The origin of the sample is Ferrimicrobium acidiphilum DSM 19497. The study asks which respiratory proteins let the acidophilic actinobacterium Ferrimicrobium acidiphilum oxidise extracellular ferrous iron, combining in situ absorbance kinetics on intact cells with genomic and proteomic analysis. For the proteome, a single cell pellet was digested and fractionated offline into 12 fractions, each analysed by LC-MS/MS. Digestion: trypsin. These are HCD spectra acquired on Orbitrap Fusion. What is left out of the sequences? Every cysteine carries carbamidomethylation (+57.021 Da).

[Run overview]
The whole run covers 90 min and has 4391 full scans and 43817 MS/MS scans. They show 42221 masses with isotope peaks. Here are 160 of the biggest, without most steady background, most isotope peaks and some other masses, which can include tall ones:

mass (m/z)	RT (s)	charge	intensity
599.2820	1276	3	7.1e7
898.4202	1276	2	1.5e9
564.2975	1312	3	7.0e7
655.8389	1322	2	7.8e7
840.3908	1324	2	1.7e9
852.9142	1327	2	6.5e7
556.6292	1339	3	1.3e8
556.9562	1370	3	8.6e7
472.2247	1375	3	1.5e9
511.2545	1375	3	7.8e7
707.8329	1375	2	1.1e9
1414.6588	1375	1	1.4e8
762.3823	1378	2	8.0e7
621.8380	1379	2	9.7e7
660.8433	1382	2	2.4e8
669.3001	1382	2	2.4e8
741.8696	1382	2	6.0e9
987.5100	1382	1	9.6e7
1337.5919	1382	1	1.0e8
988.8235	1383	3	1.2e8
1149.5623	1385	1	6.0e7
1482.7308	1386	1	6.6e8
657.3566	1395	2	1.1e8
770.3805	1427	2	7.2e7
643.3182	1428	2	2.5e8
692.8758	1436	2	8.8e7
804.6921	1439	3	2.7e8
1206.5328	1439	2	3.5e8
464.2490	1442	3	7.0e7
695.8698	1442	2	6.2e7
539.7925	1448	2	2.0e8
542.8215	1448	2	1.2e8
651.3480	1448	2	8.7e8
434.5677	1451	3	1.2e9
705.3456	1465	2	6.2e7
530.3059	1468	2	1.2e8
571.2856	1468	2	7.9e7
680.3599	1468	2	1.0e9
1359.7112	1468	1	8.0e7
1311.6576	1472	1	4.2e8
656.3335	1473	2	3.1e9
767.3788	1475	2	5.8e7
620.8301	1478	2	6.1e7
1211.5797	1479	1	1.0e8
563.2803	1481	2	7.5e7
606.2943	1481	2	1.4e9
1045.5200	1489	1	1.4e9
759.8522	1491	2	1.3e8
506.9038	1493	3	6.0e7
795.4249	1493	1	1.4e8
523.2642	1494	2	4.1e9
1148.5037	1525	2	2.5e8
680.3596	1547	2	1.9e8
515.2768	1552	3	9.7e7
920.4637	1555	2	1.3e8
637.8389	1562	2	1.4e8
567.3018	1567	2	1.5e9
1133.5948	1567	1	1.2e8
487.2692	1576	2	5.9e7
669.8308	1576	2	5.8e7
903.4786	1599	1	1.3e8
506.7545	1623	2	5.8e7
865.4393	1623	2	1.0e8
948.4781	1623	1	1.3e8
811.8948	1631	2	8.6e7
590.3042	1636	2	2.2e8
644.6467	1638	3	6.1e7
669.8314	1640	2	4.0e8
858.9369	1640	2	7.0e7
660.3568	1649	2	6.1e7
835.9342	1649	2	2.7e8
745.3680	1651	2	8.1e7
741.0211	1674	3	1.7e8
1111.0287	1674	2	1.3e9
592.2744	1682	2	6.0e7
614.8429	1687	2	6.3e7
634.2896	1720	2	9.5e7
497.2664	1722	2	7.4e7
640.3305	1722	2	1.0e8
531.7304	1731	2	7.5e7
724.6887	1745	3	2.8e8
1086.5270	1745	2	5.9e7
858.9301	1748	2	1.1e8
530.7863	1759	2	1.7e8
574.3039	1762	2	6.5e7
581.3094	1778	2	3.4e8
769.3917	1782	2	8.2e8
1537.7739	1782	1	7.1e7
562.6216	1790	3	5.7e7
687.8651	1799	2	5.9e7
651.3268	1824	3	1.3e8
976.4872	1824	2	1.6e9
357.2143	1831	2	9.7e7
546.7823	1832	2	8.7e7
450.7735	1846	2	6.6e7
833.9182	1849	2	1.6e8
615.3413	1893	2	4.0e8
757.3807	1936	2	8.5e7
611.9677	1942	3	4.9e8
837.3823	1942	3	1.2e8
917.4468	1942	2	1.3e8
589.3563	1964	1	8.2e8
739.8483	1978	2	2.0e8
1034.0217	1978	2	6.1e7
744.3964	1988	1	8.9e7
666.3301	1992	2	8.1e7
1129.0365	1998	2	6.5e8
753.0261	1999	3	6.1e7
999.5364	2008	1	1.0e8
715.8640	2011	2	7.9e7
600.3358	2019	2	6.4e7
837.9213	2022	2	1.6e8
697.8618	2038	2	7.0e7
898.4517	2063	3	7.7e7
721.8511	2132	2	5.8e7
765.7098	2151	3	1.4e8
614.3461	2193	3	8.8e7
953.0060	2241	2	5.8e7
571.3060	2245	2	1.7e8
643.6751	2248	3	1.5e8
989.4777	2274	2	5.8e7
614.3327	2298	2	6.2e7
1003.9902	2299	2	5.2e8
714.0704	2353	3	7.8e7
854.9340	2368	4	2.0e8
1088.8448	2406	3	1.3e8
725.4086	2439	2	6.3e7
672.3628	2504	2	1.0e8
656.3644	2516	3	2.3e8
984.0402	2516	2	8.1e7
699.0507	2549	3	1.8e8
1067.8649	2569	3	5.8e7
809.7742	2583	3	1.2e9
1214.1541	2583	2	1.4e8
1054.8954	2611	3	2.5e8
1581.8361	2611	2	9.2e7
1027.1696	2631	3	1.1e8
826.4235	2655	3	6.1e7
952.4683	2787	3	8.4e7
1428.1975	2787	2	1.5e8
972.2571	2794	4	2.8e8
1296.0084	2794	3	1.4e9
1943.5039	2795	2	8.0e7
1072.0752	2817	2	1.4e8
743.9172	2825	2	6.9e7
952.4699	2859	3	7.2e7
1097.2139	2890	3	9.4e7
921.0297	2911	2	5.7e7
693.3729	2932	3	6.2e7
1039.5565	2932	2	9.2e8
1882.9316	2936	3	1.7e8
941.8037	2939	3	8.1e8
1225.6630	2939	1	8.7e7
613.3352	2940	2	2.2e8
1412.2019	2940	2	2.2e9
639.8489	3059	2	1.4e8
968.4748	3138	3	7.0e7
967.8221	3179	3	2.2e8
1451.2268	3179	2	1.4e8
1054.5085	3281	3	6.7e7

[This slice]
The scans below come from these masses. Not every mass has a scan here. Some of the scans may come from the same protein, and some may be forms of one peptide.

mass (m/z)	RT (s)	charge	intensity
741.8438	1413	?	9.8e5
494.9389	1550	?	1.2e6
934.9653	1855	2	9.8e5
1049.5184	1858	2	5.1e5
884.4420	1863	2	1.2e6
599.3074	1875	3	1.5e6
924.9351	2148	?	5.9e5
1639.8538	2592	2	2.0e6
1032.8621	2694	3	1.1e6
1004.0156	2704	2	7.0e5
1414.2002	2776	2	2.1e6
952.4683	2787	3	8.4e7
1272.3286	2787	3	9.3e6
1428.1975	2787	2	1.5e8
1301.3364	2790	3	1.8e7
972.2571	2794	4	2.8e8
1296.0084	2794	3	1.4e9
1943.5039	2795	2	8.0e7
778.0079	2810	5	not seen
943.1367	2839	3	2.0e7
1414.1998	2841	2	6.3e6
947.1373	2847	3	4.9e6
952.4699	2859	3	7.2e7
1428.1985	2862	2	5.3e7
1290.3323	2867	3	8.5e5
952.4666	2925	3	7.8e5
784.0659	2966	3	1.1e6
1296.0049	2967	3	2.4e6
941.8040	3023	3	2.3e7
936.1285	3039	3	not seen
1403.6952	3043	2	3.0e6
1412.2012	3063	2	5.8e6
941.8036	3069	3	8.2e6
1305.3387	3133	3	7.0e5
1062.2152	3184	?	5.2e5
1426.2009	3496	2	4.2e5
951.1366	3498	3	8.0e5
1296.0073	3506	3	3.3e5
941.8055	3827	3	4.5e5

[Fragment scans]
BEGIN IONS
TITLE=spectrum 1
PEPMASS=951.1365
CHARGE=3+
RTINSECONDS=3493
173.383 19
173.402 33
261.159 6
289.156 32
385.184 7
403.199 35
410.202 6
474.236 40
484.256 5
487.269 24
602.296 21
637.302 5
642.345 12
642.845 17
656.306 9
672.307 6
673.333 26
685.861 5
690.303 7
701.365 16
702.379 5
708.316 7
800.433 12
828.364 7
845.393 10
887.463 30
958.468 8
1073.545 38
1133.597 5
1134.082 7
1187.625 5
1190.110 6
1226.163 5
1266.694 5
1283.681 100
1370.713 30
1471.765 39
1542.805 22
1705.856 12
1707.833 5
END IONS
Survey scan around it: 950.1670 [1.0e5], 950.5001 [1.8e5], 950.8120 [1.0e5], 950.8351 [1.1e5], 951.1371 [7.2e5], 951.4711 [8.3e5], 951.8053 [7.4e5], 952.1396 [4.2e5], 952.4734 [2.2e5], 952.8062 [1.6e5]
Fragment assignments:
y4	487.269
y6	701.365
y7	800.433
y8	887.463
y9	1073.545
y11	1283.681
y11++	642.345
y12	1370.713
y12++	685.861
y13	1471.765
y14	1542.805
y15	1705.856
b2	289.156
b3	403.199
b4	474.236
b5	602.296
b6	673.333
b9	958.468
b3-H2O	385.184
b6-NH3	656.306
a2	261.159
int(SPIW)	484.256
y11++ isotope	642.845
Proposed peptide: (+27.99)-FLNAQAGDLSTYATSPIWSVVDGPWK (prob. 90%)

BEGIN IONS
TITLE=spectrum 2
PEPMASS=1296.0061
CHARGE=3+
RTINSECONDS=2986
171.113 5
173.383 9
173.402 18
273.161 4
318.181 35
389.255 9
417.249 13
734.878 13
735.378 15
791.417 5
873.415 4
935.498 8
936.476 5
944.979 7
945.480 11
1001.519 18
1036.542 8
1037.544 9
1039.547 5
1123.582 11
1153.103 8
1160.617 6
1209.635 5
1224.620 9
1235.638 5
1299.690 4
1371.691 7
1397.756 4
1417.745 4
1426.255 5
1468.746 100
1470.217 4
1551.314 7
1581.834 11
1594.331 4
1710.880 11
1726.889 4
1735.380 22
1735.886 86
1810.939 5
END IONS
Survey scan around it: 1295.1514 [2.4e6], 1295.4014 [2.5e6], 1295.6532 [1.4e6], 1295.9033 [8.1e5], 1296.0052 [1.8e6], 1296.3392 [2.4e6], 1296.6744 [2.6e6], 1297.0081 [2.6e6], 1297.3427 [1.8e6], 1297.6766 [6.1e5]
Fragment assignments:
y8	935.498
y9	1036.542
y10	1123.582
y11	1224.620
y12	1371.691
y13	1468.746
y13++	734.878
y14	1581.834
y14++	791.417
y15	1710.880
y29++	1594.331
y32++	1735.380
b2	171.113
b3	318.181
b4	417.249
b14	1417.745
b22++	1153.103
b23++	1209.635
y32-NH3++	1726.889
a4	389.255
y13++ isotope	735.378
y9 isotope	1037.544
y32++ isotope	1735.886
Proposed peptide: AVFVPNASYSGPVKPSLSQFVELPFTSTSAEFNVLR (prob. 90%)

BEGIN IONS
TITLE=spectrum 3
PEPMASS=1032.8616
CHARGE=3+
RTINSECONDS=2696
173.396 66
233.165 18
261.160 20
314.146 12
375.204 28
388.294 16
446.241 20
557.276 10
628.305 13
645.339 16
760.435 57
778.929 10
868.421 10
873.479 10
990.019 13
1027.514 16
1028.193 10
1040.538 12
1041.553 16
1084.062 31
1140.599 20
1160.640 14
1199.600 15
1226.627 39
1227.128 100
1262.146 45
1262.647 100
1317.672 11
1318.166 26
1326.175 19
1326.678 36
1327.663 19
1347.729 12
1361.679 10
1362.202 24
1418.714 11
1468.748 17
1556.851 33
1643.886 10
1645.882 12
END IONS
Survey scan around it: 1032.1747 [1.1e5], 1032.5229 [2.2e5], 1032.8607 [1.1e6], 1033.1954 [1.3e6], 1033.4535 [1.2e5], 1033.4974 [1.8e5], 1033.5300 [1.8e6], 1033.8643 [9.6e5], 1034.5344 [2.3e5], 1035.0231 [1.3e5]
Fragment assignments:
y3	388.294
y6	760.435
y10	1160.640
y13	1556.851
y13++	778.929
y14	1643.886
y17++	990.019
y18++	1040.538
y19++	1084.062
y20++	1140.599
y22++	1226.627
y23++	1262.146
y24++	1326.175
y26++	1418.714
b2	261.160
b3	375.204
b4	446.241
b6	645.339
y24-NH3++	1317.672
b5-NH3	557.276
b6-NH3	628.305
a2	233.165
int(NAQ)	314.146
y22++ isotope	1227.128
y23++ isotope	1262.647
y24-NH3++ isotope	1318.166
y24++ isotope	1326.678
Proposed peptide: FLNAQAGDLSTYATSPIWSVVDGPW(+31.99)KLK (prob. 85%)

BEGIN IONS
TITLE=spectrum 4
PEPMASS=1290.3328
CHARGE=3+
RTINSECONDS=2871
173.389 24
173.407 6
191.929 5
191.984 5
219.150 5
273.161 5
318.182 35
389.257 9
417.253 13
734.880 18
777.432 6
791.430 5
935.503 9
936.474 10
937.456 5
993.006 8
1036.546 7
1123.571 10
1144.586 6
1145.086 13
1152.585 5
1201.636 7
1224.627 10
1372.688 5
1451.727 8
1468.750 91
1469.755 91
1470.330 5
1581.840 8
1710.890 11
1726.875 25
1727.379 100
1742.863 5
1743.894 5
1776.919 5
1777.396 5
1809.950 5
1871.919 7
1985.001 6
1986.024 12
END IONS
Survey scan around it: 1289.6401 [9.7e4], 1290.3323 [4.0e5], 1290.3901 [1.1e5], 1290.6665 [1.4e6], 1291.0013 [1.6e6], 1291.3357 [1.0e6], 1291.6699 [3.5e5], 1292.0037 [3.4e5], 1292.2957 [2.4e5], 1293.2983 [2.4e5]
Fragment assignments:
y6	777.432
y8	935.503
y9	1036.546
y10	1123.571
y11	1224.627
y13	1468.750
y13++	734.880
y14	1581.840
y14++	791.430
y15	1710.890
y16	1809.950
y32++	1726.875
b3	318.182
b4	417.253
b22++	1144.586
y13-NH3	1451.727
a4	389.257
b22++ isotope	1145.086
y13 isotope	1469.755
Proposed peptide: AVFVPN(-17.03)ASYSGPVKPSLSQFVELPFTSTSAEFNVLR (prob. 25%) or AVFVPNASYSGPVKPSLSQ(-17.03)FVELPFTSTSAEFNVLR (prob. 5%)
Positional isomers that this scan does not fully resolve.

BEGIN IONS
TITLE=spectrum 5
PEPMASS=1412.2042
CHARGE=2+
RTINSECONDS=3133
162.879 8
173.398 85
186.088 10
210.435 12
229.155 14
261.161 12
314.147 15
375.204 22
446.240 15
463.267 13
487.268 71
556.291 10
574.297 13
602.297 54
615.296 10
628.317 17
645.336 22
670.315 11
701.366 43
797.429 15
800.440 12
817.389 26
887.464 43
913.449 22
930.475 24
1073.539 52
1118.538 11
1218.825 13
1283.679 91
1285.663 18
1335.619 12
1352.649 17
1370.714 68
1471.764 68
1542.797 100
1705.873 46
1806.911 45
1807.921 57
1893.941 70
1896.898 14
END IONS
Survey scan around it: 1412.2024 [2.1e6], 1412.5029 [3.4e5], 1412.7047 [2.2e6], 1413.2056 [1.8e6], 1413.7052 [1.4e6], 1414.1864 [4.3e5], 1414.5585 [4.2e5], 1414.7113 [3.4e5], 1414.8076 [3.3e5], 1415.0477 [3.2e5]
Relative to scan 1, this peptide measures about 27.99 Da lighter. The peaks in common include that scan's y7, y8, y9, y11, y12, y13, y14 and y15. Shifted by that mass: that scan's b2 to 261.161, b3 to 375.204, b4 to 446.240, b5 to 574.297, b6 to 645.336.
Fragment assignments:
y4	487.268
y5	602.297
y6	701.366
y7	800.440
y8	887.464
y9	1073.539
y11	1283.679
y12	1370.714
y13	1471.764
y14	1542.797
y15	1705.873
y16	1806.911
y17	1893.941
b2	261.161
b3	375.204
b4	446.240
b5	574.297
b6	645.336
b8	817.389
b9	930.475
b11	1118.538
b13	1352.649
b5-H2O	556.291
b6-NH3	628.317
b9-NH3	913.449
b13-NH3	1335.619
int(NA)	186.088
int(NAQ)	314.147
y16 isotope	1807.921
Proposed peptide: FLNAQAGDLSTYATSPIWSVVDGPWK (prob. 99%)

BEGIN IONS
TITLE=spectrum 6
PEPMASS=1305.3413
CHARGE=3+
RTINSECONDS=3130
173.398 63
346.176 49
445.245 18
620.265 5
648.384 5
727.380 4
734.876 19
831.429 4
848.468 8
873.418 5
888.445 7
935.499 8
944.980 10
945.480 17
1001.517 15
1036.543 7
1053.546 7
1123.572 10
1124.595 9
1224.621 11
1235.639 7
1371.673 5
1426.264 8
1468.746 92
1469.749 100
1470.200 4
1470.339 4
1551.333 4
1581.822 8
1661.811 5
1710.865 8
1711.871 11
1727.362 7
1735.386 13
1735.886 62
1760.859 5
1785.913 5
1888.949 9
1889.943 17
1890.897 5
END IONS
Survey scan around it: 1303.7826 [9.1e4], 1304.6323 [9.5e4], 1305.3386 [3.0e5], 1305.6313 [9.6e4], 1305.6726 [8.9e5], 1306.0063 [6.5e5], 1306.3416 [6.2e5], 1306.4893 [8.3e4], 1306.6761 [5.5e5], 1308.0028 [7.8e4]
Fragment assignments:
y5	648.384
y7	848.468
y8	935.499
y9	1036.543
y10	1123.572
y11	1224.621
y13	1468.746
y13++	734.876
y14	1581.822
y15	1710.865
y32++	1735.386
b3	346.176
b4	445.245
b7	727.380
y7-NH3	831.429
int(PNASYS)	620.265
y13 isotope	1469.749
y15 isotope	1711.871
Proposed peptide: (+27.99)-AVFVPNASYSGPVKPSLSQFVELPFTSTSAEFNVLR (prob. 40%)

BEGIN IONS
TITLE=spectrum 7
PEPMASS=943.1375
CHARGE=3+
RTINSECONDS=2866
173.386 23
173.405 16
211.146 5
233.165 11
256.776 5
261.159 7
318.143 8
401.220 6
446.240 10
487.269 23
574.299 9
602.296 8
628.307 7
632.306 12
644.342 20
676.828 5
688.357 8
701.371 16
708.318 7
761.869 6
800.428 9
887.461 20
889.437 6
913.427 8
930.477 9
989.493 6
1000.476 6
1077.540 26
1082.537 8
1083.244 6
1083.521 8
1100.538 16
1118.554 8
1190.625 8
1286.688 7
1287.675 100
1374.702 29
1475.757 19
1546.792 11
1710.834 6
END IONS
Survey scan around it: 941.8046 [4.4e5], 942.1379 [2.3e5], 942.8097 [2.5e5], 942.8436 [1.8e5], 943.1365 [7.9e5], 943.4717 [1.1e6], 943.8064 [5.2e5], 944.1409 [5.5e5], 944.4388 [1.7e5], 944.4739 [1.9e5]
Compared with scan 5, this peptide measures about 4.00 Da heavier. The peaks in common include that scan's b5, b9, b11, y4, y5, y6, y7 and y8. Moved by the same mass: scan 5's y9 to 1077.540, y11 to 1287.675, y12 to 1374.702, y13 to 1475.757, y14 to 1546.792.
Fragment assignments:
y4	487.269
y5	602.296
y6	701.371
y7	800.428
y8	887.461
y9	1077.540
y10	1190.625
y11	1287.675
y11++	644.342
y12	1374.702
y13	1475.757
y14	1546.792
b2	261.159
b4	446.240
b5	574.299
b9	930.477
b11	1118.554
y20-NH3++	1083.521
b6-NH3	628.307
b10-NH3	1000.476
b11-H2O	1100.538
a2	233.165
int(PI)	211.146
int(PIW(+3.99))	401.220
Proposed peptide: FLNAQAGDLSTYATSPIW(+3.99)SVVDGPWK (prob. 90%)

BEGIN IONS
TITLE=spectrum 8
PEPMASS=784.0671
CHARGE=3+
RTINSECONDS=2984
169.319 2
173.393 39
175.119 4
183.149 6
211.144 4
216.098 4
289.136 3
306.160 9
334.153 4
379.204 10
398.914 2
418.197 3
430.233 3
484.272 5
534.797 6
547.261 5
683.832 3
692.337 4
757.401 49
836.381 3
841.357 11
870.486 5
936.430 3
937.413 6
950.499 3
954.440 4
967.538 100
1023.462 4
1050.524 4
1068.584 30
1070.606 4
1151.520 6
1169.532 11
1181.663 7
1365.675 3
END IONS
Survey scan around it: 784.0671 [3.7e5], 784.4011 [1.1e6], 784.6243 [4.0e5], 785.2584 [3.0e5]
Fragment assignments:
y1	175.119
y4	547.261
y6	757.401
y6++	379.204
y7	870.486
y8	967.538
y8++	484.272
y9	1068.584
y9++	534.797
y10	1181.663
b2	334.153
b6	841.357
b7	954.440
b9	1169.532
b7-H2O	936.430
b7-NH3	937.413
b8-H2O	1023.462
b9-H2O	1151.520
a2	306.160
int(PL-CO)	183.149
int(PL)	211.144
int(SQ)	216.098
int(SQIT)	430.233
Proposed peptide: WFTYNELSQITPLPIAWDR (prob. 99%)

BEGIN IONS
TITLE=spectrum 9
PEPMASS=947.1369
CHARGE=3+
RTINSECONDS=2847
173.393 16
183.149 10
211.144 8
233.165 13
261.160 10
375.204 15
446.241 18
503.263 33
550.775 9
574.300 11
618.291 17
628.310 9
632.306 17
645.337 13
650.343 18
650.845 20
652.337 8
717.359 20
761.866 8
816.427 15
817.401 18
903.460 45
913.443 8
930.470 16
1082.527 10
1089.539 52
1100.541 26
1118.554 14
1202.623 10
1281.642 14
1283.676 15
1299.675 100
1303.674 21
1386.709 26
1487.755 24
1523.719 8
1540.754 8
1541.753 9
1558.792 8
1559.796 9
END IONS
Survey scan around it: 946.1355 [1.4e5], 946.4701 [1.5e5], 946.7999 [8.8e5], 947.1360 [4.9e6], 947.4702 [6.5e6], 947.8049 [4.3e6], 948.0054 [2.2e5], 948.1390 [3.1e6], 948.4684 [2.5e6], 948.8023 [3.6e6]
Compared with scan 5, the neutral mass is about 16.00 Da heavier. The peaks in common include that scan's b2, b3, b4, b5, b6, b9 and b11. Moved by the same mass: scan 5's y4 to 503.263, y5 to 618.291, y6 to 717.359, y7 to 816.427, y8 to 903.460.
Fragment assignments:
y4	503.263
y5	618.291
y6	717.359
y7	816.427
y8	903.460
y9	1089.539
y10	1202.623
y11	1299.675
y11++	650.343
y12	1386.709
y13	1487.755
y14	1558.792
b2	261.160
b3	375.204
b4	446.241
b5	574.300
b6	645.337
b9	930.470
b11	1118.554
b6-NH3	628.310
b9-NH3	913.443
b11-H2O	1100.541
b15-NH3	1523.719
a2	233.165
int(PI-CO)	183.149
int(PI)	211.144
y11++ isotope	650.845
y14 isotope	1559.796
Proposed peptide: FLNAQAGDLSTYATSPIWSVVDGPW(+15.99)K (prob. 60%) or FLNAQAGDLSTYATSPIWSVVDGP(+15.99)WK (prob. 10%)
Positional isomers that this scan does not fully resolve.

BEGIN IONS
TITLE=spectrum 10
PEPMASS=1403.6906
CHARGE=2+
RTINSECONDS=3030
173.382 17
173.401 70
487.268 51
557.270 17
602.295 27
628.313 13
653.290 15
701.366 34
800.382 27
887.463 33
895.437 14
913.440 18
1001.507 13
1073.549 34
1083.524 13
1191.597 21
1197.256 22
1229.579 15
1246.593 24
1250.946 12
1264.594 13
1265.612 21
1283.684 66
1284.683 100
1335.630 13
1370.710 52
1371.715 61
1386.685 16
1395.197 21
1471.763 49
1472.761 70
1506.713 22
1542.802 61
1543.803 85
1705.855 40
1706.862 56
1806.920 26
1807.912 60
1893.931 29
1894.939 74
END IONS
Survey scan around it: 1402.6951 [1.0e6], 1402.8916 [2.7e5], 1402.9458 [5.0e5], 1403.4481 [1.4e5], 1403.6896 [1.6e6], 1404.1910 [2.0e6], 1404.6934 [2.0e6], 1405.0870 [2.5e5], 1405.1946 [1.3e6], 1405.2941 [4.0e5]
Compared with scan 5, the neutral mass is about 17.03 Da lighter. Recurring here: that scan's y9, y11, y12, y13, y14, y15, y16 and y17. Shifted by that mass: scan 5's b5 to 557.270, b6 to 628.313, b9 to 913.440, b13 to 1335.630.
Fragment assignments:
y4	487.268
y5	602.295
y6	701.366
y8	887.463
y9	1073.549
y11	1283.684
y12	1370.710
y13	1471.763
y14	1542.802
y15	1705.855
y16	1806.920
y17	1893.931
b5	557.270
b6	628.313
b9	913.440
b12	1264.594
b13	1335.630
b9-H2O	895.437
b11-H2O	1083.524
b12-H2O	1246.593
precursor-NH3++	1395.197
y11 isotope	1284.683
y12 isotope	1371.715
y13 isotope	1472.761
y14 isotope	1543.803
y15 isotope	1706.862
Proposed peptide: FLN(-17.03)AQAGDLSTYATSPIWSVVDGPWK (prob. 55%) or FLNAQ(-17.03)AGDLSTYATSPIWSVVDGPWK (prob. 15%)
Positional isomers that this scan does not fully resolve.

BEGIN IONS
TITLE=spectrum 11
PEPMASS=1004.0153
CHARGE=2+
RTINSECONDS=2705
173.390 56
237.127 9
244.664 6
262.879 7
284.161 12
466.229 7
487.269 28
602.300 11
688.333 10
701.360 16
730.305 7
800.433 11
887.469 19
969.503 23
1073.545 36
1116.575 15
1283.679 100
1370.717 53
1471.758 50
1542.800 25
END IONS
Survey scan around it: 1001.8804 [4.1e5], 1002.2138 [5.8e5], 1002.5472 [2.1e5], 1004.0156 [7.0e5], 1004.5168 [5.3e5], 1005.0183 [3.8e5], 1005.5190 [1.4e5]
Relative to scan 5, this peptide measures about 816.38 Da lighter. Shared peaks include that scan's y6, y7, y8, y9, y11, y12, y13 and y14.
Fragment assignments:
y4	487.269
y5	602.300
y6	701.360
y7	800.433
y8	887.469
y9	1073.545
y11	1283.679
y12	1370.717
y13	1471.758
y14	1542.800
b3-H2O	284.161
Proposed peptide: LSTYATSPIWSVVDGPWK (prob. 99%)

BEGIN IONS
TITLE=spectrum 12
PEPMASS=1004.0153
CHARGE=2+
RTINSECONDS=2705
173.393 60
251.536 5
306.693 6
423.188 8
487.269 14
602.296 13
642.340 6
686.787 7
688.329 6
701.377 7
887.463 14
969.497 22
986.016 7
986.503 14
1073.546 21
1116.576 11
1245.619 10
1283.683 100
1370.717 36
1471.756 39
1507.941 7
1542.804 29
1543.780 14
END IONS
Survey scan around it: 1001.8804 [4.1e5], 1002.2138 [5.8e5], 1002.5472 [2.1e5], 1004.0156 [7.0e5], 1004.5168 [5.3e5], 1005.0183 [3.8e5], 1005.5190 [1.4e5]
The same precursor as scan 11 and at about the same time. The peaks in common include scan 11's y4, y5, y8, y9, y11, y12, y13 and y14.
Fragment assignments:
y4	487.269
y5	602.296
y8	887.463
y9	1073.546
y11	1283.683
y11++	642.340
y12	1370.717
y13	1471.756
y14	1542.804
int(STYA)	423.188
Proposed peptide: LSTYATSPIWSVVDGPWK (prob. 90%)

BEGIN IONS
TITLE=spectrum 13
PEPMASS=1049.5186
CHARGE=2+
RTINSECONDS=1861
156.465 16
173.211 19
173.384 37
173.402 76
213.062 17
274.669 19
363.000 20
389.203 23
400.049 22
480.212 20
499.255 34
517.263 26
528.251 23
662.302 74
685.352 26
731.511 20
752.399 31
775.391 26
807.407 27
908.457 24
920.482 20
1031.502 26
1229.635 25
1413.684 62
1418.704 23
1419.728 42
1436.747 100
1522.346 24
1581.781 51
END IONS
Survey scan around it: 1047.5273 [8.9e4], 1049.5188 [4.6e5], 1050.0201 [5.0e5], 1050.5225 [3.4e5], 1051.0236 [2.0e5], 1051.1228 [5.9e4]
Fragment assignments:
y7	662.302
y8	775.391
y11	1031.502
y15	1413.684
y17	1581.781
b4	389.203
b5	517.263
b7	685.352
b15	1436.747
b5-H2O	499.255
b15-NH3	1419.728
Proposed peptide: TSLSQPAPSPTAANLPDTTTAG (prob. 90%)

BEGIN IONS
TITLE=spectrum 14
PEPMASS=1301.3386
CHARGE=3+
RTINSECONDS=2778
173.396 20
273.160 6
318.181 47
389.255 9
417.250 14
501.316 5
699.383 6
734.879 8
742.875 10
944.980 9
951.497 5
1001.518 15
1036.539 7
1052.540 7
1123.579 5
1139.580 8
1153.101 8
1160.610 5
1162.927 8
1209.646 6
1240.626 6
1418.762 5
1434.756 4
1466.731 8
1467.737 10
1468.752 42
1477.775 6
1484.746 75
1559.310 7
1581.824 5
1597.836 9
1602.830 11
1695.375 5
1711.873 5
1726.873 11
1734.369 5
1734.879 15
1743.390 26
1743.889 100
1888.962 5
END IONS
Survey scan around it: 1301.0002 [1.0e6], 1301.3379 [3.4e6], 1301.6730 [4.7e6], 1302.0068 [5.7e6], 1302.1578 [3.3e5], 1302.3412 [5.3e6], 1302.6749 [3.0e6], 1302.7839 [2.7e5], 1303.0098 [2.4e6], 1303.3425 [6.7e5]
Fragment assignments: -
Proposed peptide: unidentified

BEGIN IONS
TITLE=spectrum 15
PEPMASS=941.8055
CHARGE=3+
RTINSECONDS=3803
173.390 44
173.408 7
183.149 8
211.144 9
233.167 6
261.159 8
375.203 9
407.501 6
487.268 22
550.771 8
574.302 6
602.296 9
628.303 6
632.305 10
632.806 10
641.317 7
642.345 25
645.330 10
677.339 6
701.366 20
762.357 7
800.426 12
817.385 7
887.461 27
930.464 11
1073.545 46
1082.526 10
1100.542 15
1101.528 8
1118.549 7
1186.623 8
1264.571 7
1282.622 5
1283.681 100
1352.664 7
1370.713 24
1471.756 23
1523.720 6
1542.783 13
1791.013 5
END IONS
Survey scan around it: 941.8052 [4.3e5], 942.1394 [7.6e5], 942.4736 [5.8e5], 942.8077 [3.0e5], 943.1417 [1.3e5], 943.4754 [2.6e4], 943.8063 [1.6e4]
The same neutral mass as scan 5, at another charge, but 11 min later. The peaks in common include scan 5's y6, y7, y8, y9, y11, y12, y13 and y14.
Fragment assignments:
y4	487.268
y5	602.296
y6	701.366
y7	800.426
y8	887.461
y9	1073.545
y10	1186.623
y11	1283.681
y11++	642.345
y12	1370.713
y13	1471.756
y14	1542.783
b2	261.159
b3	375.203
b5	574.302
b6	645.330
b8	817.385
b9	930.464
b11	1118.549
b13	1352.664
y12-NH3++	677.339
b6-NH3	628.303
b11-H2O	1100.542
b11-NH3	1101.528
b12-NH3	1264.571
b15-NH3	1523.720
a2	233.167
int(PI-CO)	183.149
int(PI)	211.144
Proposed peptide: FLNAQAGDLSTYATSPIWSVVDGPWK (prob. 99%)

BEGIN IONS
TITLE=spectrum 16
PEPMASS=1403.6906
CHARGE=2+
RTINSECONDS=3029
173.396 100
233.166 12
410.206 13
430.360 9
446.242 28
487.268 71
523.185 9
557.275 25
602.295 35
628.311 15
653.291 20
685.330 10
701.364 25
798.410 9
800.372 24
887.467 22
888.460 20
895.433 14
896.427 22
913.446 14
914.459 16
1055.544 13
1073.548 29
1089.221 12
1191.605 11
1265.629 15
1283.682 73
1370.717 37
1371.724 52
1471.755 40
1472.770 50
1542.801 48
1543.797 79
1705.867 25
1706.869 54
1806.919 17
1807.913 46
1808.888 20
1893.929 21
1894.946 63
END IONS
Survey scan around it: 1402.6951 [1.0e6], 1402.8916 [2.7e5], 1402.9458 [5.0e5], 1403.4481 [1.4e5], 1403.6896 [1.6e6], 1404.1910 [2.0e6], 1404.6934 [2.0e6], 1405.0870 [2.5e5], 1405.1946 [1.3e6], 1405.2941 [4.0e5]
Compared with scan 5, this peptide measures about 17.03 Da lighter. Shared peaks include scan 5's y8, y9, y11, y12, y13, y14, y15 and y16. Shifted by that mass: scan 5's b5 to 557.275, b6 to 628.311, b9 to 913.446.
Fragment assignments:
y4	487.268
y5	602.295
y6	701.364
y8	887.467
y9	1073.548
y11	1283.682
y12	1370.717
y13	1471.755
y14	1542.801
y15	1705.867
y16	1806.919
b4	446.242
b5	557.275
b6	628.311
b7	685.330
b9	913.446
y9-H2O	1055.544
b9-H2O	895.433
b9-NH3	896.427
a2	233.166
int(LNAQ(-17.03))	410.206
y12 isotope	1371.724
y13 isotope	1472.770
y14 isotope	1543.797
Proposed peptide: FLNAQ(-17.03)AGDLSTYATSPIWSVVDGPWK (prob. 65%) or FLN(-17.03)AQAGDLSTYATSPIWSVVDGPWK (prob. 5%)
Positional isomers that this scan does not fully resolve.

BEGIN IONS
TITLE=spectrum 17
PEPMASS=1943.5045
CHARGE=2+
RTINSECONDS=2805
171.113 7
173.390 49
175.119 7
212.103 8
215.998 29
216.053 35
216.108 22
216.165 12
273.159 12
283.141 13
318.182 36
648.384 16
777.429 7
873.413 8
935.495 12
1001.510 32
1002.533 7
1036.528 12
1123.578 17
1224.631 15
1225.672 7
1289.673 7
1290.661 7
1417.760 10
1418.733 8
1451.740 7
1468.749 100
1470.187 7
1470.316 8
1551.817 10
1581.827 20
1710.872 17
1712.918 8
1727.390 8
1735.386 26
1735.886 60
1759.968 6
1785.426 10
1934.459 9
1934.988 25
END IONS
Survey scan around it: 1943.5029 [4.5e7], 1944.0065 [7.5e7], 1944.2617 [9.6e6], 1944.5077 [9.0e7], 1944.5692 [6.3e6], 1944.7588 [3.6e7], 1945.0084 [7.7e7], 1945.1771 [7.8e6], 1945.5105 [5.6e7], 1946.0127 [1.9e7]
The same neutral mass as scan 2, in a different charge state, but 3 min earlier. Shared peaks include that scan's b14, y8, y10, y11, y13, y14, y15 and y32++.
Fragment assignments:
y1	175.119
y5	648.384
y6	777.429
y8	935.495
y10	1123.578
y11	1224.631
y13	1468.749
y14	1581.827
y15	1710.872
y32++	1735.386
b2	171.113
b3	318.182
b10	1036.528
b13	1289.673
b14	1417.760
y13-NH3	1451.740
y23-NH3++	1290.661
precursor-NH3++	1934.988
int(PN)	212.103
int(PNA)	283.141
y32++ isotope	1735.886
Proposed peptide: AVFVPNASYSGPVKPSLSQFVELPFTSTSAEFNVLR (prob. 90%)

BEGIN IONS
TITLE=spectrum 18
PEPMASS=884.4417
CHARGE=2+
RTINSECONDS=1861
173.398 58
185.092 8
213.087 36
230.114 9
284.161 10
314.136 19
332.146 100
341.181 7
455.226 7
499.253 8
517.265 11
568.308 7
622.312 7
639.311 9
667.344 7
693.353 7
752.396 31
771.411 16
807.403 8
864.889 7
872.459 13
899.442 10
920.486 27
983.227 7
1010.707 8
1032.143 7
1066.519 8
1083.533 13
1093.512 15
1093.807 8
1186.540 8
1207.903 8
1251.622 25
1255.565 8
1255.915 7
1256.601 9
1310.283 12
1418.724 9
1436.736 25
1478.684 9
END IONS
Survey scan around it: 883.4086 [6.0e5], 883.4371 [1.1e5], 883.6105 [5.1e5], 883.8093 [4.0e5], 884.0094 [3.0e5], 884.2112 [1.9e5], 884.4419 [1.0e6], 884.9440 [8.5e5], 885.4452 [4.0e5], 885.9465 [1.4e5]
Relative to scan 13, this peptide measures about 330.15 Da lighter. Recurring here: scan 13's b5 and b15. Shifted by that mass: that scan's y7 to 332.146 (y3 here), y15 to 1083.533 (y11 here), y17 to 1251.622 (y13 here).
Fragment assignments:
y3	332.146
y9	899.442
y11	1083.533
y13	1251.622
b5	517.265
b15	1436.736
y3-H2O	314.136
y11-NH3	1066.519
b3-H2O	284.161
b5-H2O	499.253
b7-H2O	667.344
b15-H2O	1418.724
int(PS)	185.092
int(PD)	213.087
int(PTAA)	341.181
int(PTAAN)	455.226
int(PTAANL)	568.308
Proposed peptide: TSLSQPAPSPTAANLPDT (prob. 60%)

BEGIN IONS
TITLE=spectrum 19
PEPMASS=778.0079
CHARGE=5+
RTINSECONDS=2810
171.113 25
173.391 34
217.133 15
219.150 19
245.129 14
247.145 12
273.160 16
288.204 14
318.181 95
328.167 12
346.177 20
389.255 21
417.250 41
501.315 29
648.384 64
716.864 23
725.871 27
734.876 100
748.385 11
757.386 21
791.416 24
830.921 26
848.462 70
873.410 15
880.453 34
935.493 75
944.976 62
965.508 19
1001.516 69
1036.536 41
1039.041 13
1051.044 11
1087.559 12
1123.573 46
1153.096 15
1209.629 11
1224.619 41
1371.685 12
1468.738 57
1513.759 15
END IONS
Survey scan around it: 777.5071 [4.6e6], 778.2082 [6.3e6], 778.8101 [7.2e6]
Same neutral mass as scan 2, in a different charge state, but 3 min earlier. Recurring here: that scan's y8, y9, y10, y11, y12, y13, y13++ and y14++.
Fragment assignments:
y2	288.204
y4	501.315
y5	648.384
y7	848.462
y8	935.493
y9	1036.536
y10	1123.573
y11	1224.619
y12	1371.685
y13	1468.738
y13++	734.876
y14++	791.416
b2	171.113
b3	318.181
b4	417.250
b19++	965.508
b20++	1039.041
b22++	1153.096
b23++	1209.629
y13-H2O++	725.871
a4	389.255
int(PF-CO)	217.133
int(VF-CO)	219.150
int(PF)	245.129
int(VF)	247.145
int(PFT-H2O)	328.167
int(PFT)	346.177
Proposed peptide: AVFVPNASYSGPVKPSLSQFVELPFTSTSAEFNVLR (prob. 90%)

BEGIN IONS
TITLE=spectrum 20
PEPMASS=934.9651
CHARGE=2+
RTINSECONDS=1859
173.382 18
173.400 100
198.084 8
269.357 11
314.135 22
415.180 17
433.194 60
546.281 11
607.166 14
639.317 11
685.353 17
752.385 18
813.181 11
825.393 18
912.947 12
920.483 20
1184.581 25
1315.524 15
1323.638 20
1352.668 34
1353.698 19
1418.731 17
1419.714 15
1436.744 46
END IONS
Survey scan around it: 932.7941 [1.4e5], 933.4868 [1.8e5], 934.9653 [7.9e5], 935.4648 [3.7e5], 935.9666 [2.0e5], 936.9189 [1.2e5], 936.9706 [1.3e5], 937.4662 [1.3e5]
Compared with scan 13, this peptide measures about 229.11 Da lighter. Shared peaks include scan 13's b7 and b15. Moved by the same mass: that scan's y7 to 433.194 (y4 here), y8 to 546.281 (y5 here), y15 to 1184.581 (y12 here), y17 to 1352.668 (y14 here).
Fragment assignments:
y4	433.194
y5	546.281
y12	1184.581
y14	1352.668
b7	685.353
b15	1436.744
y4-H2O	415.180
b15-H2O	1418.731
b15-NH3	1419.714
int(PDT)	314.135
Proposed peptide: TSLSQPAPSPTAANLPDTT (prob. 60%)

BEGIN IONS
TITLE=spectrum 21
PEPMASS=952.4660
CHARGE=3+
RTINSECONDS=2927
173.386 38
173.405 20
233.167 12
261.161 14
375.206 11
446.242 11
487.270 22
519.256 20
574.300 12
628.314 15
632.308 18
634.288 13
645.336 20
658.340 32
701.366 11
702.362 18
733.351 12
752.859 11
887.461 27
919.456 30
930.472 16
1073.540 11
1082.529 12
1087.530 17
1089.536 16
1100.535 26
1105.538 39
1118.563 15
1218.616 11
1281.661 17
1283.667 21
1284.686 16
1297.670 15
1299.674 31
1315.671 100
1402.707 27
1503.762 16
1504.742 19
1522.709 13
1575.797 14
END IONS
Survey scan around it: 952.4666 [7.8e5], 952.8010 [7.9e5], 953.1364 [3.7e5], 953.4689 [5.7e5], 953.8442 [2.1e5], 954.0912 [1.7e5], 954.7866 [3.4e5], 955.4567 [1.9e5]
Against scan 15, the neutral mass is about 31.98 Da heavier. Recurring here: that scan's b2, b3, b5, b6, b9 and b11. Moved by the same mass: scan 15's y4 to 519.256, y5 to 634.288, y6 to 733.351, y8 to 919.456, y9 to 1105.538.
Fragment assignments:
y4	519.256
y5	634.288
y6	733.351
y8	919.456
y9	1105.538
y10	1218.616
y11	1315.671
y11++	658.340
y12	1402.707
y13	1503.762
b2	261.161
b3	375.206
b4	446.242
b5	574.300
b6	645.336
b7	702.362
b9	930.472
b11	1118.563
y9-H2O	1087.530
y11-H2O	1297.670
b6-NH3	628.314
b11-H2O	1100.535
b15-H2O	1522.709
a2	233.167
Proposed peptide: FLNAQAGDLSTYATSPIWSVVDGPW(+31.99)K (prob. 85%)

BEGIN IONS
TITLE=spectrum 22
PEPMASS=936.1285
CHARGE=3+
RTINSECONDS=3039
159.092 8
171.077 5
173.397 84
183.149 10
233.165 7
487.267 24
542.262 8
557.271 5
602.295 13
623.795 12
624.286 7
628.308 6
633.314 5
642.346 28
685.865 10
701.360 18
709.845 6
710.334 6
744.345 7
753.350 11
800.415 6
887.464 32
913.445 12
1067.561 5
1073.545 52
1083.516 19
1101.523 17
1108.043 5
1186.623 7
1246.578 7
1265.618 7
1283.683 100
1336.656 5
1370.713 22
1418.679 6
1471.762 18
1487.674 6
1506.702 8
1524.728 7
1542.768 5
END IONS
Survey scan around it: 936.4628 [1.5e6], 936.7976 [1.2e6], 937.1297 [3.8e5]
Compared with scan 5, this peptide measures about 17.03 Da lighter. The peaks in common include scan 5's y4, y5, y6, y8, y9, y11, y12 and y13. Shifted by that mass: that scan's b5 to 557.271, b6 to 628.308, b9 to 913.445, b11 to 1101.523.
Fragment assignments:
y4	487.267
y5	602.295
y6	701.360
y8	887.464
y9	1073.545
y10	1186.623
y11	1283.683
y11++	642.346
y12	1370.713
y12++	685.865
y13	1471.762
b5	557.271
b6	628.308
b9	913.445
b11	1101.523
b11-H2O	1083.516
b12-H2O	1246.578
b14-H2O	1418.679
a2	233.165
immonium W	159.092
Proposed peptide: FLN(-17.03)AQAGDLSTYATSPIWSVVDGPWK (prob. 60%) or FLNAQ(-17.03)AGDLSTYATSPIWSVVDGPWK (prob. 15%)
Positional isomers that this scan does not fully resolve.

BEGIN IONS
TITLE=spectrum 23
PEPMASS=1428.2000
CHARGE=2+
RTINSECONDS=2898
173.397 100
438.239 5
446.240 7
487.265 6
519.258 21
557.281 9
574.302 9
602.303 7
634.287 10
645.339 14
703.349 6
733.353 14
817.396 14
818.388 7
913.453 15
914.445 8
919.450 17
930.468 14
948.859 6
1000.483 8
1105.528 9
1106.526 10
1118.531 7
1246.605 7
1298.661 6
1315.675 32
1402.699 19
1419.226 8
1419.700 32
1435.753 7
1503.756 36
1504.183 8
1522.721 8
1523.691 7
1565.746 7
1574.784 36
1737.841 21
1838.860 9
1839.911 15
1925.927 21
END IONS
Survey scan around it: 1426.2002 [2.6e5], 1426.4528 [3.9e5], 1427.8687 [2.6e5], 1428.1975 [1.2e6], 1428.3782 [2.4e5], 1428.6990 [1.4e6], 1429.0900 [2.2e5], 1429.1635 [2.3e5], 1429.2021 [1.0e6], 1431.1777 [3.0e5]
The same neutral mass as scan 21, at another charge and at about the same time. Shared peaks include scan 21's y4, y5, y6, y8, y9, y11, y12 and y13.
Fragment assignments:
y4	519.258
y5	634.287
y6	733.353
y8	919.450
y9	1105.528
y11	1315.675
y12	1402.699
y13	1503.756
y14	1574.784
y15	1737.841
y16	1838.860
y17	1925.927
b4	446.240
b5	574.302
b6	645.339
b8	817.396
b9	930.468
b11	1118.531
y11-NH3	1298.661
b5-NH3	557.281
b9-NH3	913.453
b10-NH3	1000.483
b15-H2O	1522.721
b15-NH3	1523.691
precursor-NH3++	1419.700
y9 isotope	1106.526
Proposed peptide: FLNAQAGDLSTYATSPIWSVVDGPW(+31.99)K (prob. 85%)

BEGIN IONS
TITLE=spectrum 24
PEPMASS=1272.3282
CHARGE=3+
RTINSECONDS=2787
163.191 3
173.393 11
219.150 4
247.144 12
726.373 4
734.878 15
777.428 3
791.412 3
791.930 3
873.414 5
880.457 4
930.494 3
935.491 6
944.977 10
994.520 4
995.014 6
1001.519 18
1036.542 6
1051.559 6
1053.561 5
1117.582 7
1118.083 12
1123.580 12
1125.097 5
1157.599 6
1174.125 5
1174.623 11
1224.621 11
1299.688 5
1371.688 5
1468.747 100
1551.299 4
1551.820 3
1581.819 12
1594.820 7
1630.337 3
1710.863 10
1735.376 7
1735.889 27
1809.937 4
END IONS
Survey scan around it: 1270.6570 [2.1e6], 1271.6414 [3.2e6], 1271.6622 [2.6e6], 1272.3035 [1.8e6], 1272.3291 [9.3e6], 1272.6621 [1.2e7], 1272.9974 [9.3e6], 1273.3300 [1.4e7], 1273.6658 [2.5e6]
Compared with scan 17, this peptide measures about 71.03 Da lighter. The peaks in common include that scan's y6, y8, y10, y11, y13, y14, y15 and y32++. Moved by the same mass: that scan's b3 to 247.144 (b2 here).
Fragment assignments:
y6	777.428
y8	935.491
y9	1036.542
y10	1123.580
y11	1224.621
y12	1371.688
y13	1468.747
y13++	734.878
y14	1581.819
y14++	791.412
y15	1710.863
y16	1809.937
y32++	1735.376
b2	247.144
b21++	1117.582
b22++	1174.125
y13-NH3++	726.373
b19-H2O++	994.520
b19-NH3++	995.014
a2	219.150
b21++ isotope	1118.083
b22++ isotope	1174.623
y32++ isotope	1735.889
Proposed peptide: VFVPNASYSGPVKPSLSQFVELPFTSTSAEFNVLR (prob. 90%)

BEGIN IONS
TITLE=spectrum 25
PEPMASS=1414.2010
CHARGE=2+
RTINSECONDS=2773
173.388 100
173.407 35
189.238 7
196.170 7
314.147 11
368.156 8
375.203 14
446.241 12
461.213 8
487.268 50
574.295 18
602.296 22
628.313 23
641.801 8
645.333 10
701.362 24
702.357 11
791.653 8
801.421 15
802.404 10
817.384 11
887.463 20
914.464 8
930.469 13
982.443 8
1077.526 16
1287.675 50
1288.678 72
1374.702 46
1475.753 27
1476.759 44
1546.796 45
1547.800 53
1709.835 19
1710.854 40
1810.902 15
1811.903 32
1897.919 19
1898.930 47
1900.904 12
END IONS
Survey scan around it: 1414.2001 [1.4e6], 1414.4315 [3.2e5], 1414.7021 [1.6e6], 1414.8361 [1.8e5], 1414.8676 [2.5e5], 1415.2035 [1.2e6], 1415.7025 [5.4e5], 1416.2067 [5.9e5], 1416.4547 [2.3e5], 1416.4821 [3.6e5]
The same neutral mass as scan 7, in a different charge state, but 2 min earlier. The peaks in common include that scan's y5, y6, y8, y9, y11, y12, y13 and y14.
Fragment assignments:
y4	487.268
y5	602.296
y6	701.362
y8	887.463
y9	1077.526
y11	1287.675
y12	1374.702
y13	1475.753
y14	1546.796
y15	1709.835
y16	1810.902
y17	1897.919
b3	375.203
b4	446.241
b5	574.295
b6	645.333
b7	702.357
b8	817.384
b9	930.469
b6-NH3	628.313
int(NAQ)	314.147
y11 isotope	1288.678
y13 isotope	1476.759
y14 isotope	1547.800
Proposed peptide: FLNAQAGDLSTYATSPIW(+3.99)SVVDGPWK (prob. 90%)

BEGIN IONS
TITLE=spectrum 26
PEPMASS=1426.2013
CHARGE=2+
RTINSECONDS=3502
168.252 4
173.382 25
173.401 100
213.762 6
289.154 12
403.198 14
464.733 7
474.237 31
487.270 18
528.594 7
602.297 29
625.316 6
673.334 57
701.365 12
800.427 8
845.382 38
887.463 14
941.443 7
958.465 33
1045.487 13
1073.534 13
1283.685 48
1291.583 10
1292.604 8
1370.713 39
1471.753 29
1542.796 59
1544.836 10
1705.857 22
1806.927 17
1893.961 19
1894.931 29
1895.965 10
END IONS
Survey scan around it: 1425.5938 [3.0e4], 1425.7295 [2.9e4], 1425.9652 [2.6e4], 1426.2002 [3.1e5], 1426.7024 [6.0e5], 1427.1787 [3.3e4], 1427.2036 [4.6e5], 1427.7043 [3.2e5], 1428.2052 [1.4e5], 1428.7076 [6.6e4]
Same neutral mass as scan 1, in a different charge state and at about the same time. Shared peaks include scan 1's y7, y8, y9, y11, y12, y13, y14 and y15.
Fragment assignments:
y4	487.270
y6	701.365
y7	800.427
y8	887.463
y9	1073.534
y11	1283.685
y12	1370.713
y13	1471.753
y14	1542.796
y15	1705.857
y16	1806.927
y17	1893.961
b2	289.154
b3	403.198
b4	474.237
b5	602.297
b6	673.334
b8	845.382
b9	958.465
b10	1045.487
b9-NH3	941.443
b12-H2O	1291.583
b12-NH3	1292.604
Proposed peptide: (+27.99)-FLNAQAGDLSTYATSPIWSVVDGPWK (prob. 90%)

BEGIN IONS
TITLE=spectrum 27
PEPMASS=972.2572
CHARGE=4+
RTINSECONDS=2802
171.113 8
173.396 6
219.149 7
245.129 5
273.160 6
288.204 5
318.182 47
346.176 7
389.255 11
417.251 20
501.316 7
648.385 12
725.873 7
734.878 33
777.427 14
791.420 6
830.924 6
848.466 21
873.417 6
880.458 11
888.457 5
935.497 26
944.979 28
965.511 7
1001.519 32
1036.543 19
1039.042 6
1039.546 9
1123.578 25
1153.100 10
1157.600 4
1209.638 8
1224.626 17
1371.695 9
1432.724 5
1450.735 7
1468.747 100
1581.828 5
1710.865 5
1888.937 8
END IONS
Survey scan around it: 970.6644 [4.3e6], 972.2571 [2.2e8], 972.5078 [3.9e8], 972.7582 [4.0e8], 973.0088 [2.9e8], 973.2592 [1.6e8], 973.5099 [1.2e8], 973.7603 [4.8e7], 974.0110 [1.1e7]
The same neutral mass as scan 2, at another charge, but 3 min earlier. Recurring here: scan 2's y10, y11, y12, y13, y13++, y14, y14++ and y15.
Fragment assignments:
y2	288.204
y4	501.316
y5	648.385
y6	777.427
y7	848.466
y8	935.497
y9	1036.543
y10	1123.578
y11	1224.626
y12	1371.695
y13	1468.747
y13++	734.878
y14	1581.828
y14++	791.420
y15	1710.865
b2	171.113
b3	318.182
b4	417.251
b19++	965.511
b20++	1039.042
b22++	1153.100
b23++	1209.638
y13-H2O	1450.735
y13-H2O++	725.873
a4	389.255
int(PF)	245.129
int(PFT)	346.176
b20++ isotope	1039.546
Proposed peptide: AVFVPNASYSGPVKPSLSQFVELPFTSTSAEFNVLR (prob. 99%)

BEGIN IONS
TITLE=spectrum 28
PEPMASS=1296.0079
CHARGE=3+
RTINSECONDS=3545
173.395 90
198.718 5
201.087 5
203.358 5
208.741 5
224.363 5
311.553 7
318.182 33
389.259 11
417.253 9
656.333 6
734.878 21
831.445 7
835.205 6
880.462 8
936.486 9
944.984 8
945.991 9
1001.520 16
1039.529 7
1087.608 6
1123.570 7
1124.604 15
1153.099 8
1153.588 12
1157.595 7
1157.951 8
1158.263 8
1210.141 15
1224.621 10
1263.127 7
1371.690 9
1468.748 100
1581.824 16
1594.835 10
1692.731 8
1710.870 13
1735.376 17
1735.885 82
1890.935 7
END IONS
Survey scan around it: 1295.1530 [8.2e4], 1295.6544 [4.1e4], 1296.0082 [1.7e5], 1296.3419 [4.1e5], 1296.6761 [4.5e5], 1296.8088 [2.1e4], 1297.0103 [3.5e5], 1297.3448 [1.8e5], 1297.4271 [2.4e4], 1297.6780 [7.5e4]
Same neutral mass as scan 19, at another charge, but 12 min later. The peaks in common include that scan's b3, b4, b22++, y10, y11, y12, y13 and y13++.
Fragment assignments:
y10	1123.570
y11	1224.621
y12	1371.690
y13	1468.748
y13++	734.878
y14	1581.824
y15	1710.870
y32++	1735.376
b3	318.182
b4	417.253
b22++	1153.099
y7-NH3	831.445
Proposed peptide: AVFVPNASYSGPVKPSLSQFVELPFTSTSAEFNVLR (prob. 60%)

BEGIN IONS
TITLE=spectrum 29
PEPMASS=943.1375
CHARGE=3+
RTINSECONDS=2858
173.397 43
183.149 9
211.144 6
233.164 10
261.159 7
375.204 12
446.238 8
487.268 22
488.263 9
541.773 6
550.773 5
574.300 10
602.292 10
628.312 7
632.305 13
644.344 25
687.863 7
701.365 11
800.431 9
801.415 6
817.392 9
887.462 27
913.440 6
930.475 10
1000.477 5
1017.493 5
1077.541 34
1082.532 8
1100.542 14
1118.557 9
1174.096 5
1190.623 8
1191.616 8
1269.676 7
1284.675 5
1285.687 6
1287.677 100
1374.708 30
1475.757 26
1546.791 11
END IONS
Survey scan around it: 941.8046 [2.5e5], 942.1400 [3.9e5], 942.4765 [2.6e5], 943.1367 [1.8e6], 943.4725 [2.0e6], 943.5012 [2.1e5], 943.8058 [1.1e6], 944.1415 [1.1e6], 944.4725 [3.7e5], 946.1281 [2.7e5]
The same precursor as scan 7 and at about the same time. Shared peaks include that scan's y8, y9, y10, y11, y11++, y12, y13 and y14.
Fragment assignments:
y4	487.268
y5	602.292
y6	701.365
y7	800.431
y8	887.462
y9	1077.541
y10	1190.623
y11	1287.677
y11++	644.344
y12	1374.708
y12++	687.863
y13	1475.757
y14	1546.791
b2	261.159
b3	375.204
b4	446.238
b5	574.300
b8	817.392
b9	930.475
b10	1017.493
b11	1118.557
y11-H2O	1269.676
b6-NH3	628.312
b9-NH3	913.440
b10-NH3	1000.477
b11-H2O	1100.542
a2	233.164
int(PI-CO)	183.149
int(PI)	211.144
y10 isotope	1191.616
Proposed peptide: FLNAQAGDLSTYATSPIW(+3.99)SVVDGPWK (prob. 90%)

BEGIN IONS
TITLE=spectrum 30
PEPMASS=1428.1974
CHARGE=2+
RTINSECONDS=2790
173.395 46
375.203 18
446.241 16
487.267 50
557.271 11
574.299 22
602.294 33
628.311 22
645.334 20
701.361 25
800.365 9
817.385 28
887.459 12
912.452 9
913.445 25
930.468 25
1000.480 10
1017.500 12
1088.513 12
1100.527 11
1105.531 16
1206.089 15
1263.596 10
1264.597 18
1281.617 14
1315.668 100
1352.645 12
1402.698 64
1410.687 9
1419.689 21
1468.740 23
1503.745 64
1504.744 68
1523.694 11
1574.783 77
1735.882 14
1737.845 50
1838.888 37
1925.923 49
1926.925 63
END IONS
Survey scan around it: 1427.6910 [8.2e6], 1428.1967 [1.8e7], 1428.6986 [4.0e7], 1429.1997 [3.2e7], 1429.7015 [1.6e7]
Same neutral mass as scan 21, at another charge, but 2 min earlier. A modification may sit on another residue here, which would move the fragments between the two sites. Shared peaks include that scan's b4, b5, b6, b9, y9, y11, y12 and y13.
Fragment assignments:
y4	487.267
y5	602.294
y6	701.361
y8	887.459
y9	1105.531
y11	1315.668
y12	1402.698
y13	1503.745
y14	1574.783
y15	1737.845
y16	1838.888
y17	1925.923
b3	375.203
b4	446.241
b5	574.299
b6	645.334
b8	817.385
b9	930.468
b10	1017.500
b12	1281.617
b13	1352.645
y9-NH3	1088.513
b5-NH3	557.271
b6-NH3	628.311
b8-NH3	800.365
b9-H2O	912.452
b9-NH3	913.445
b10-NH3	1000.480
b11-H2O	1100.527
b12-H2O	1263.596
b12-NH3	1264.597
b15-NH3	1523.694
precursor-NH3++	1419.689
y13 isotope	1504.744
y17 isotope	1926.925
Proposed peptide: FLNAQAGDLSTYATSPIW(+31.99)SVVDGPWK (prob. 90%)

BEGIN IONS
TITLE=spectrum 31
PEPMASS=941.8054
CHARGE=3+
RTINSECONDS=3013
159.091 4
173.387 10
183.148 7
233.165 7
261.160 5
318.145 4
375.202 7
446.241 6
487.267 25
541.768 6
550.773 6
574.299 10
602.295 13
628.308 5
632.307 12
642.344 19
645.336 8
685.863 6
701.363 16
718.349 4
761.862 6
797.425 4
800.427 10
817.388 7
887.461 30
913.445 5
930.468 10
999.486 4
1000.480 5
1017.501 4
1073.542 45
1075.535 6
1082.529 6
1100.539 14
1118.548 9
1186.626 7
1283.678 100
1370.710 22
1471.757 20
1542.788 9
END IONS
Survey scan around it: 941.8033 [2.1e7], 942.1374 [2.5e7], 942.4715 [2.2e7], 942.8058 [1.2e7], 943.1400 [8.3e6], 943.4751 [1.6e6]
Same precursor as scan 15, but 13 min earlier. The peaks in common include that scan's y8, y9, y10, y11, y11++, y12, y13 and y14.
Fragment assignments:
y4	487.267
y5	602.295
y6	701.363
y7	800.427
y8	887.461
y9	1073.542
y10	1186.626
y11	1283.678
y11++	642.344
y12	1370.710
y12++	685.863
y13	1471.757
y14	1542.788
b2	261.160
b3	375.202
b4	446.241
b5	574.299
b6	645.336
b8	817.388
b9	930.468
b10	1017.501
b11	1118.548
b6-NH3	628.308
b9-NH3	913.445
b10-H2O	999.486
b10-NH3	1000.480
b11-H2O	1100.539
a2	233.165
immonium W	159.091
Proposed peptide: FLNAQAGDLSTYATSPIWSVVDGPWK (prob. 99%)

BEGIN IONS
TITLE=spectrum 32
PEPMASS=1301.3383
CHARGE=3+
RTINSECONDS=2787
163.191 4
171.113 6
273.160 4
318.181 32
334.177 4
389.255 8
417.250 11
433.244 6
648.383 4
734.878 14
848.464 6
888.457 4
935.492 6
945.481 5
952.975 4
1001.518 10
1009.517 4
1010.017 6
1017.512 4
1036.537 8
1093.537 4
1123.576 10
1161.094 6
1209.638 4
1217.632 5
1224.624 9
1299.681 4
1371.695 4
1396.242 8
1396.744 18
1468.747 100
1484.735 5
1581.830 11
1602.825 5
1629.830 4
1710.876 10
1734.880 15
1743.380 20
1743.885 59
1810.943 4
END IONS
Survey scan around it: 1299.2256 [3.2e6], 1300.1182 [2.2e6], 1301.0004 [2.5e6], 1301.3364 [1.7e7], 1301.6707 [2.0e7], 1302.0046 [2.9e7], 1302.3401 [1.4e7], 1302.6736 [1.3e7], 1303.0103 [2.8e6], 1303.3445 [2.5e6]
Fragment assignments:
y5	648.383
y7	848.464
y8	935.492
y9	1036.537
y10	1123.576
y11	1224.624
y12	1371.695
y13	1468.747
y13++	734.878
y14	1581.830
y15	1710.876
y32++	1743.380
b2	171.113
b3	318.181
b4	417.250
b11	1093.537
b22++	1161.094
b23++	1217.632
y25-H2O++	1396.242
y25-NH3++	1396.744
y32-NH3++	1734.880
a4	389.255
y32++ isotope	1743.885
Proposed peptide: AVFVPNASYSGP(+15.99)VKPSLSQFVELPFTSTSAEFNVLR (prob. 15%) or AVFVPNASYSGPVKP(+15.99)SLSQFVELPFTSTSAEFNVLR (prob. 15%) or AVFVP(+15.99)NASYSGPVKPSLSQFVELPFTSTSAEFNVLR (prob. 5%)
Positional isomers that this scan does not fully resolve.

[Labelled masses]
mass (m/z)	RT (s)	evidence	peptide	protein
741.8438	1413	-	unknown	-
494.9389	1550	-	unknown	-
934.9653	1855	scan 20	TSLSQPAPSPTAANLPDTT (uncertain)	oppA, if the peptide is right
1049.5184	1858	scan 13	TSLSQPAPSPTAANLPDTTTAG	oppA
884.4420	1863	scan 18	TSLSQPAPSPTAANLPDT (uncertain)	oppA, if the peptide is right
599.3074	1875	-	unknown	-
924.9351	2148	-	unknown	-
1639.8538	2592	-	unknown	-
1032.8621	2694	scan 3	FLNAQAGDLSTYATSPIWSVVDGPW(+31.99)KLK	oppA
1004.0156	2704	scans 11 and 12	LSTYATSPIWSVVDGPWK	oppA
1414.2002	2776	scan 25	FLNAQAGDLSTYATSPIW(+3.99)SVVDGPWK	oppA
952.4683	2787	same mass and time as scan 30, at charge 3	FLNAQAGDLSTYATSPIW(+31.99)SVVDGPWK	oppA
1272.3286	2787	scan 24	VFVPNASYSGPVKPSLSQFVELPFTSTSAEFNVLR	oppA
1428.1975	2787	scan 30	FLNAQAGDLSTYATSPIW(+31.99)SVVDGPWK	oppA
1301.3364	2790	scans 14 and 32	AVFVPNASYSGP(+15.99)VKPSLSQFVELPFTSTSAEFNVLR (only a guess)	oppA, if the peptide is right
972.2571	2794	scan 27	AVFVPNASYSGPVKPSLSQFVELPFTSTSAEFNVLR	oppA
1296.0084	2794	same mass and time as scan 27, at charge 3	AVFVPNASYSGPVKPSLSQFVELPFTSTSAEFNVLR	oppA
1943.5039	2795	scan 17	AVFVPNASYSGPVKPSLSQFVELPFTSTSAEFNVLR	oppA
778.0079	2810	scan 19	AVFVPNASYSGPVKPSLSQFVELPFTSTSAEFNVLR	oppA
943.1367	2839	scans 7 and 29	FLNAQAGDLSTYATSPIW(+3.99)SVVDGPWK	oppA
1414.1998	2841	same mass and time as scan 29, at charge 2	FLNAQAGDLSTYATSPIW(+3.99)SVVDGPWK	oppA
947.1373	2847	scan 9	FLNAQAGDLSTYATSPIWSVVDGPW(+15.99)K (uncertain)	oppA, if the peptide is right
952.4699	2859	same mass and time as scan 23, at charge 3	FLNAQAGDLSTYATSPIWSVVDGPW(+31.99)K	oppA
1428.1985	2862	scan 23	FLNAQAGDLSTYATSPIWSVVDGPW(+31.99)K	oppA
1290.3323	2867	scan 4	AVFVPN(-17.03)ASYSGPVKPSLSQFVELPFTSTSAEFNVLR (only a guess)	oppA, if the peptide is right
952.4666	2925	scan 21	FLNAQAGDLSTYATSPIWSVVDGPW(+31.99)K	oppA
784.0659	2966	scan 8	WFTYNELSQITPLPIAWDR	oppA
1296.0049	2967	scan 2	AVFVPNASYSGPVKPSLSQFVELPFTSTSAEFNVLR	oppA
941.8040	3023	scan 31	FLNAQAGDLSTYATSPIWSVVDGPWK	oppA
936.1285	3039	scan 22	FLN(-17.03)AQAGDLSTYATSPIWSVVDGPWK (uncertain)	oppA, if the peptide is right
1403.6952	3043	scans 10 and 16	FLNAQ(-17.03)AGDLSTYATSPIWSVVDGPWK (uncertain)	oppA, if the peptide is right
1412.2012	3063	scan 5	FLNAQAGDLSTYATSPIWSVVDGPWK	oppA
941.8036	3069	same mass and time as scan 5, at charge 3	FLNAQAGDLSTYATSPIWSVVDGPWK	oppA
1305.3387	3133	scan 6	(+27.99)-AVFVPNASYSGPVKPSLSQFVELPFTSTSAEFNVLR (only a guess)	oppA, if the peptide is right
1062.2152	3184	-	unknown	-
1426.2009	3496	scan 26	(+27.99)-FLNAQAGDLSTYATSPIWSVVDGPWK	oppA
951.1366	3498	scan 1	(+27.99)-FLNAQAGDLSTYATSPIWSVVDGPWK	oppA
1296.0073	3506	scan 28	AVFVPNASYSGPVKPSLSQFVELPFTSTSAEFNVLR (uncertain)	oppA, if the peptide is right
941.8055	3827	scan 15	FLNAQAGDLSTYATSPIWSVVDGPWK	oppA

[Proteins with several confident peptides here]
- Scans 1, 2, 3, 5, 7, 8, 11, 12, 13, 15, 17, 19, 21, 23, 24, 25, 26, 27, 29, 30 and 31: 7 peptides of Periplasmic oligopeptide-binding protein (oppA, A0A0D8FXN5). These scans cover residues 196-236, 243-270 and 278-313 of its 626 residues. Scans 4, 6, 9, 10, 16, 18, 20, 22, 28 and 32 may belong here too.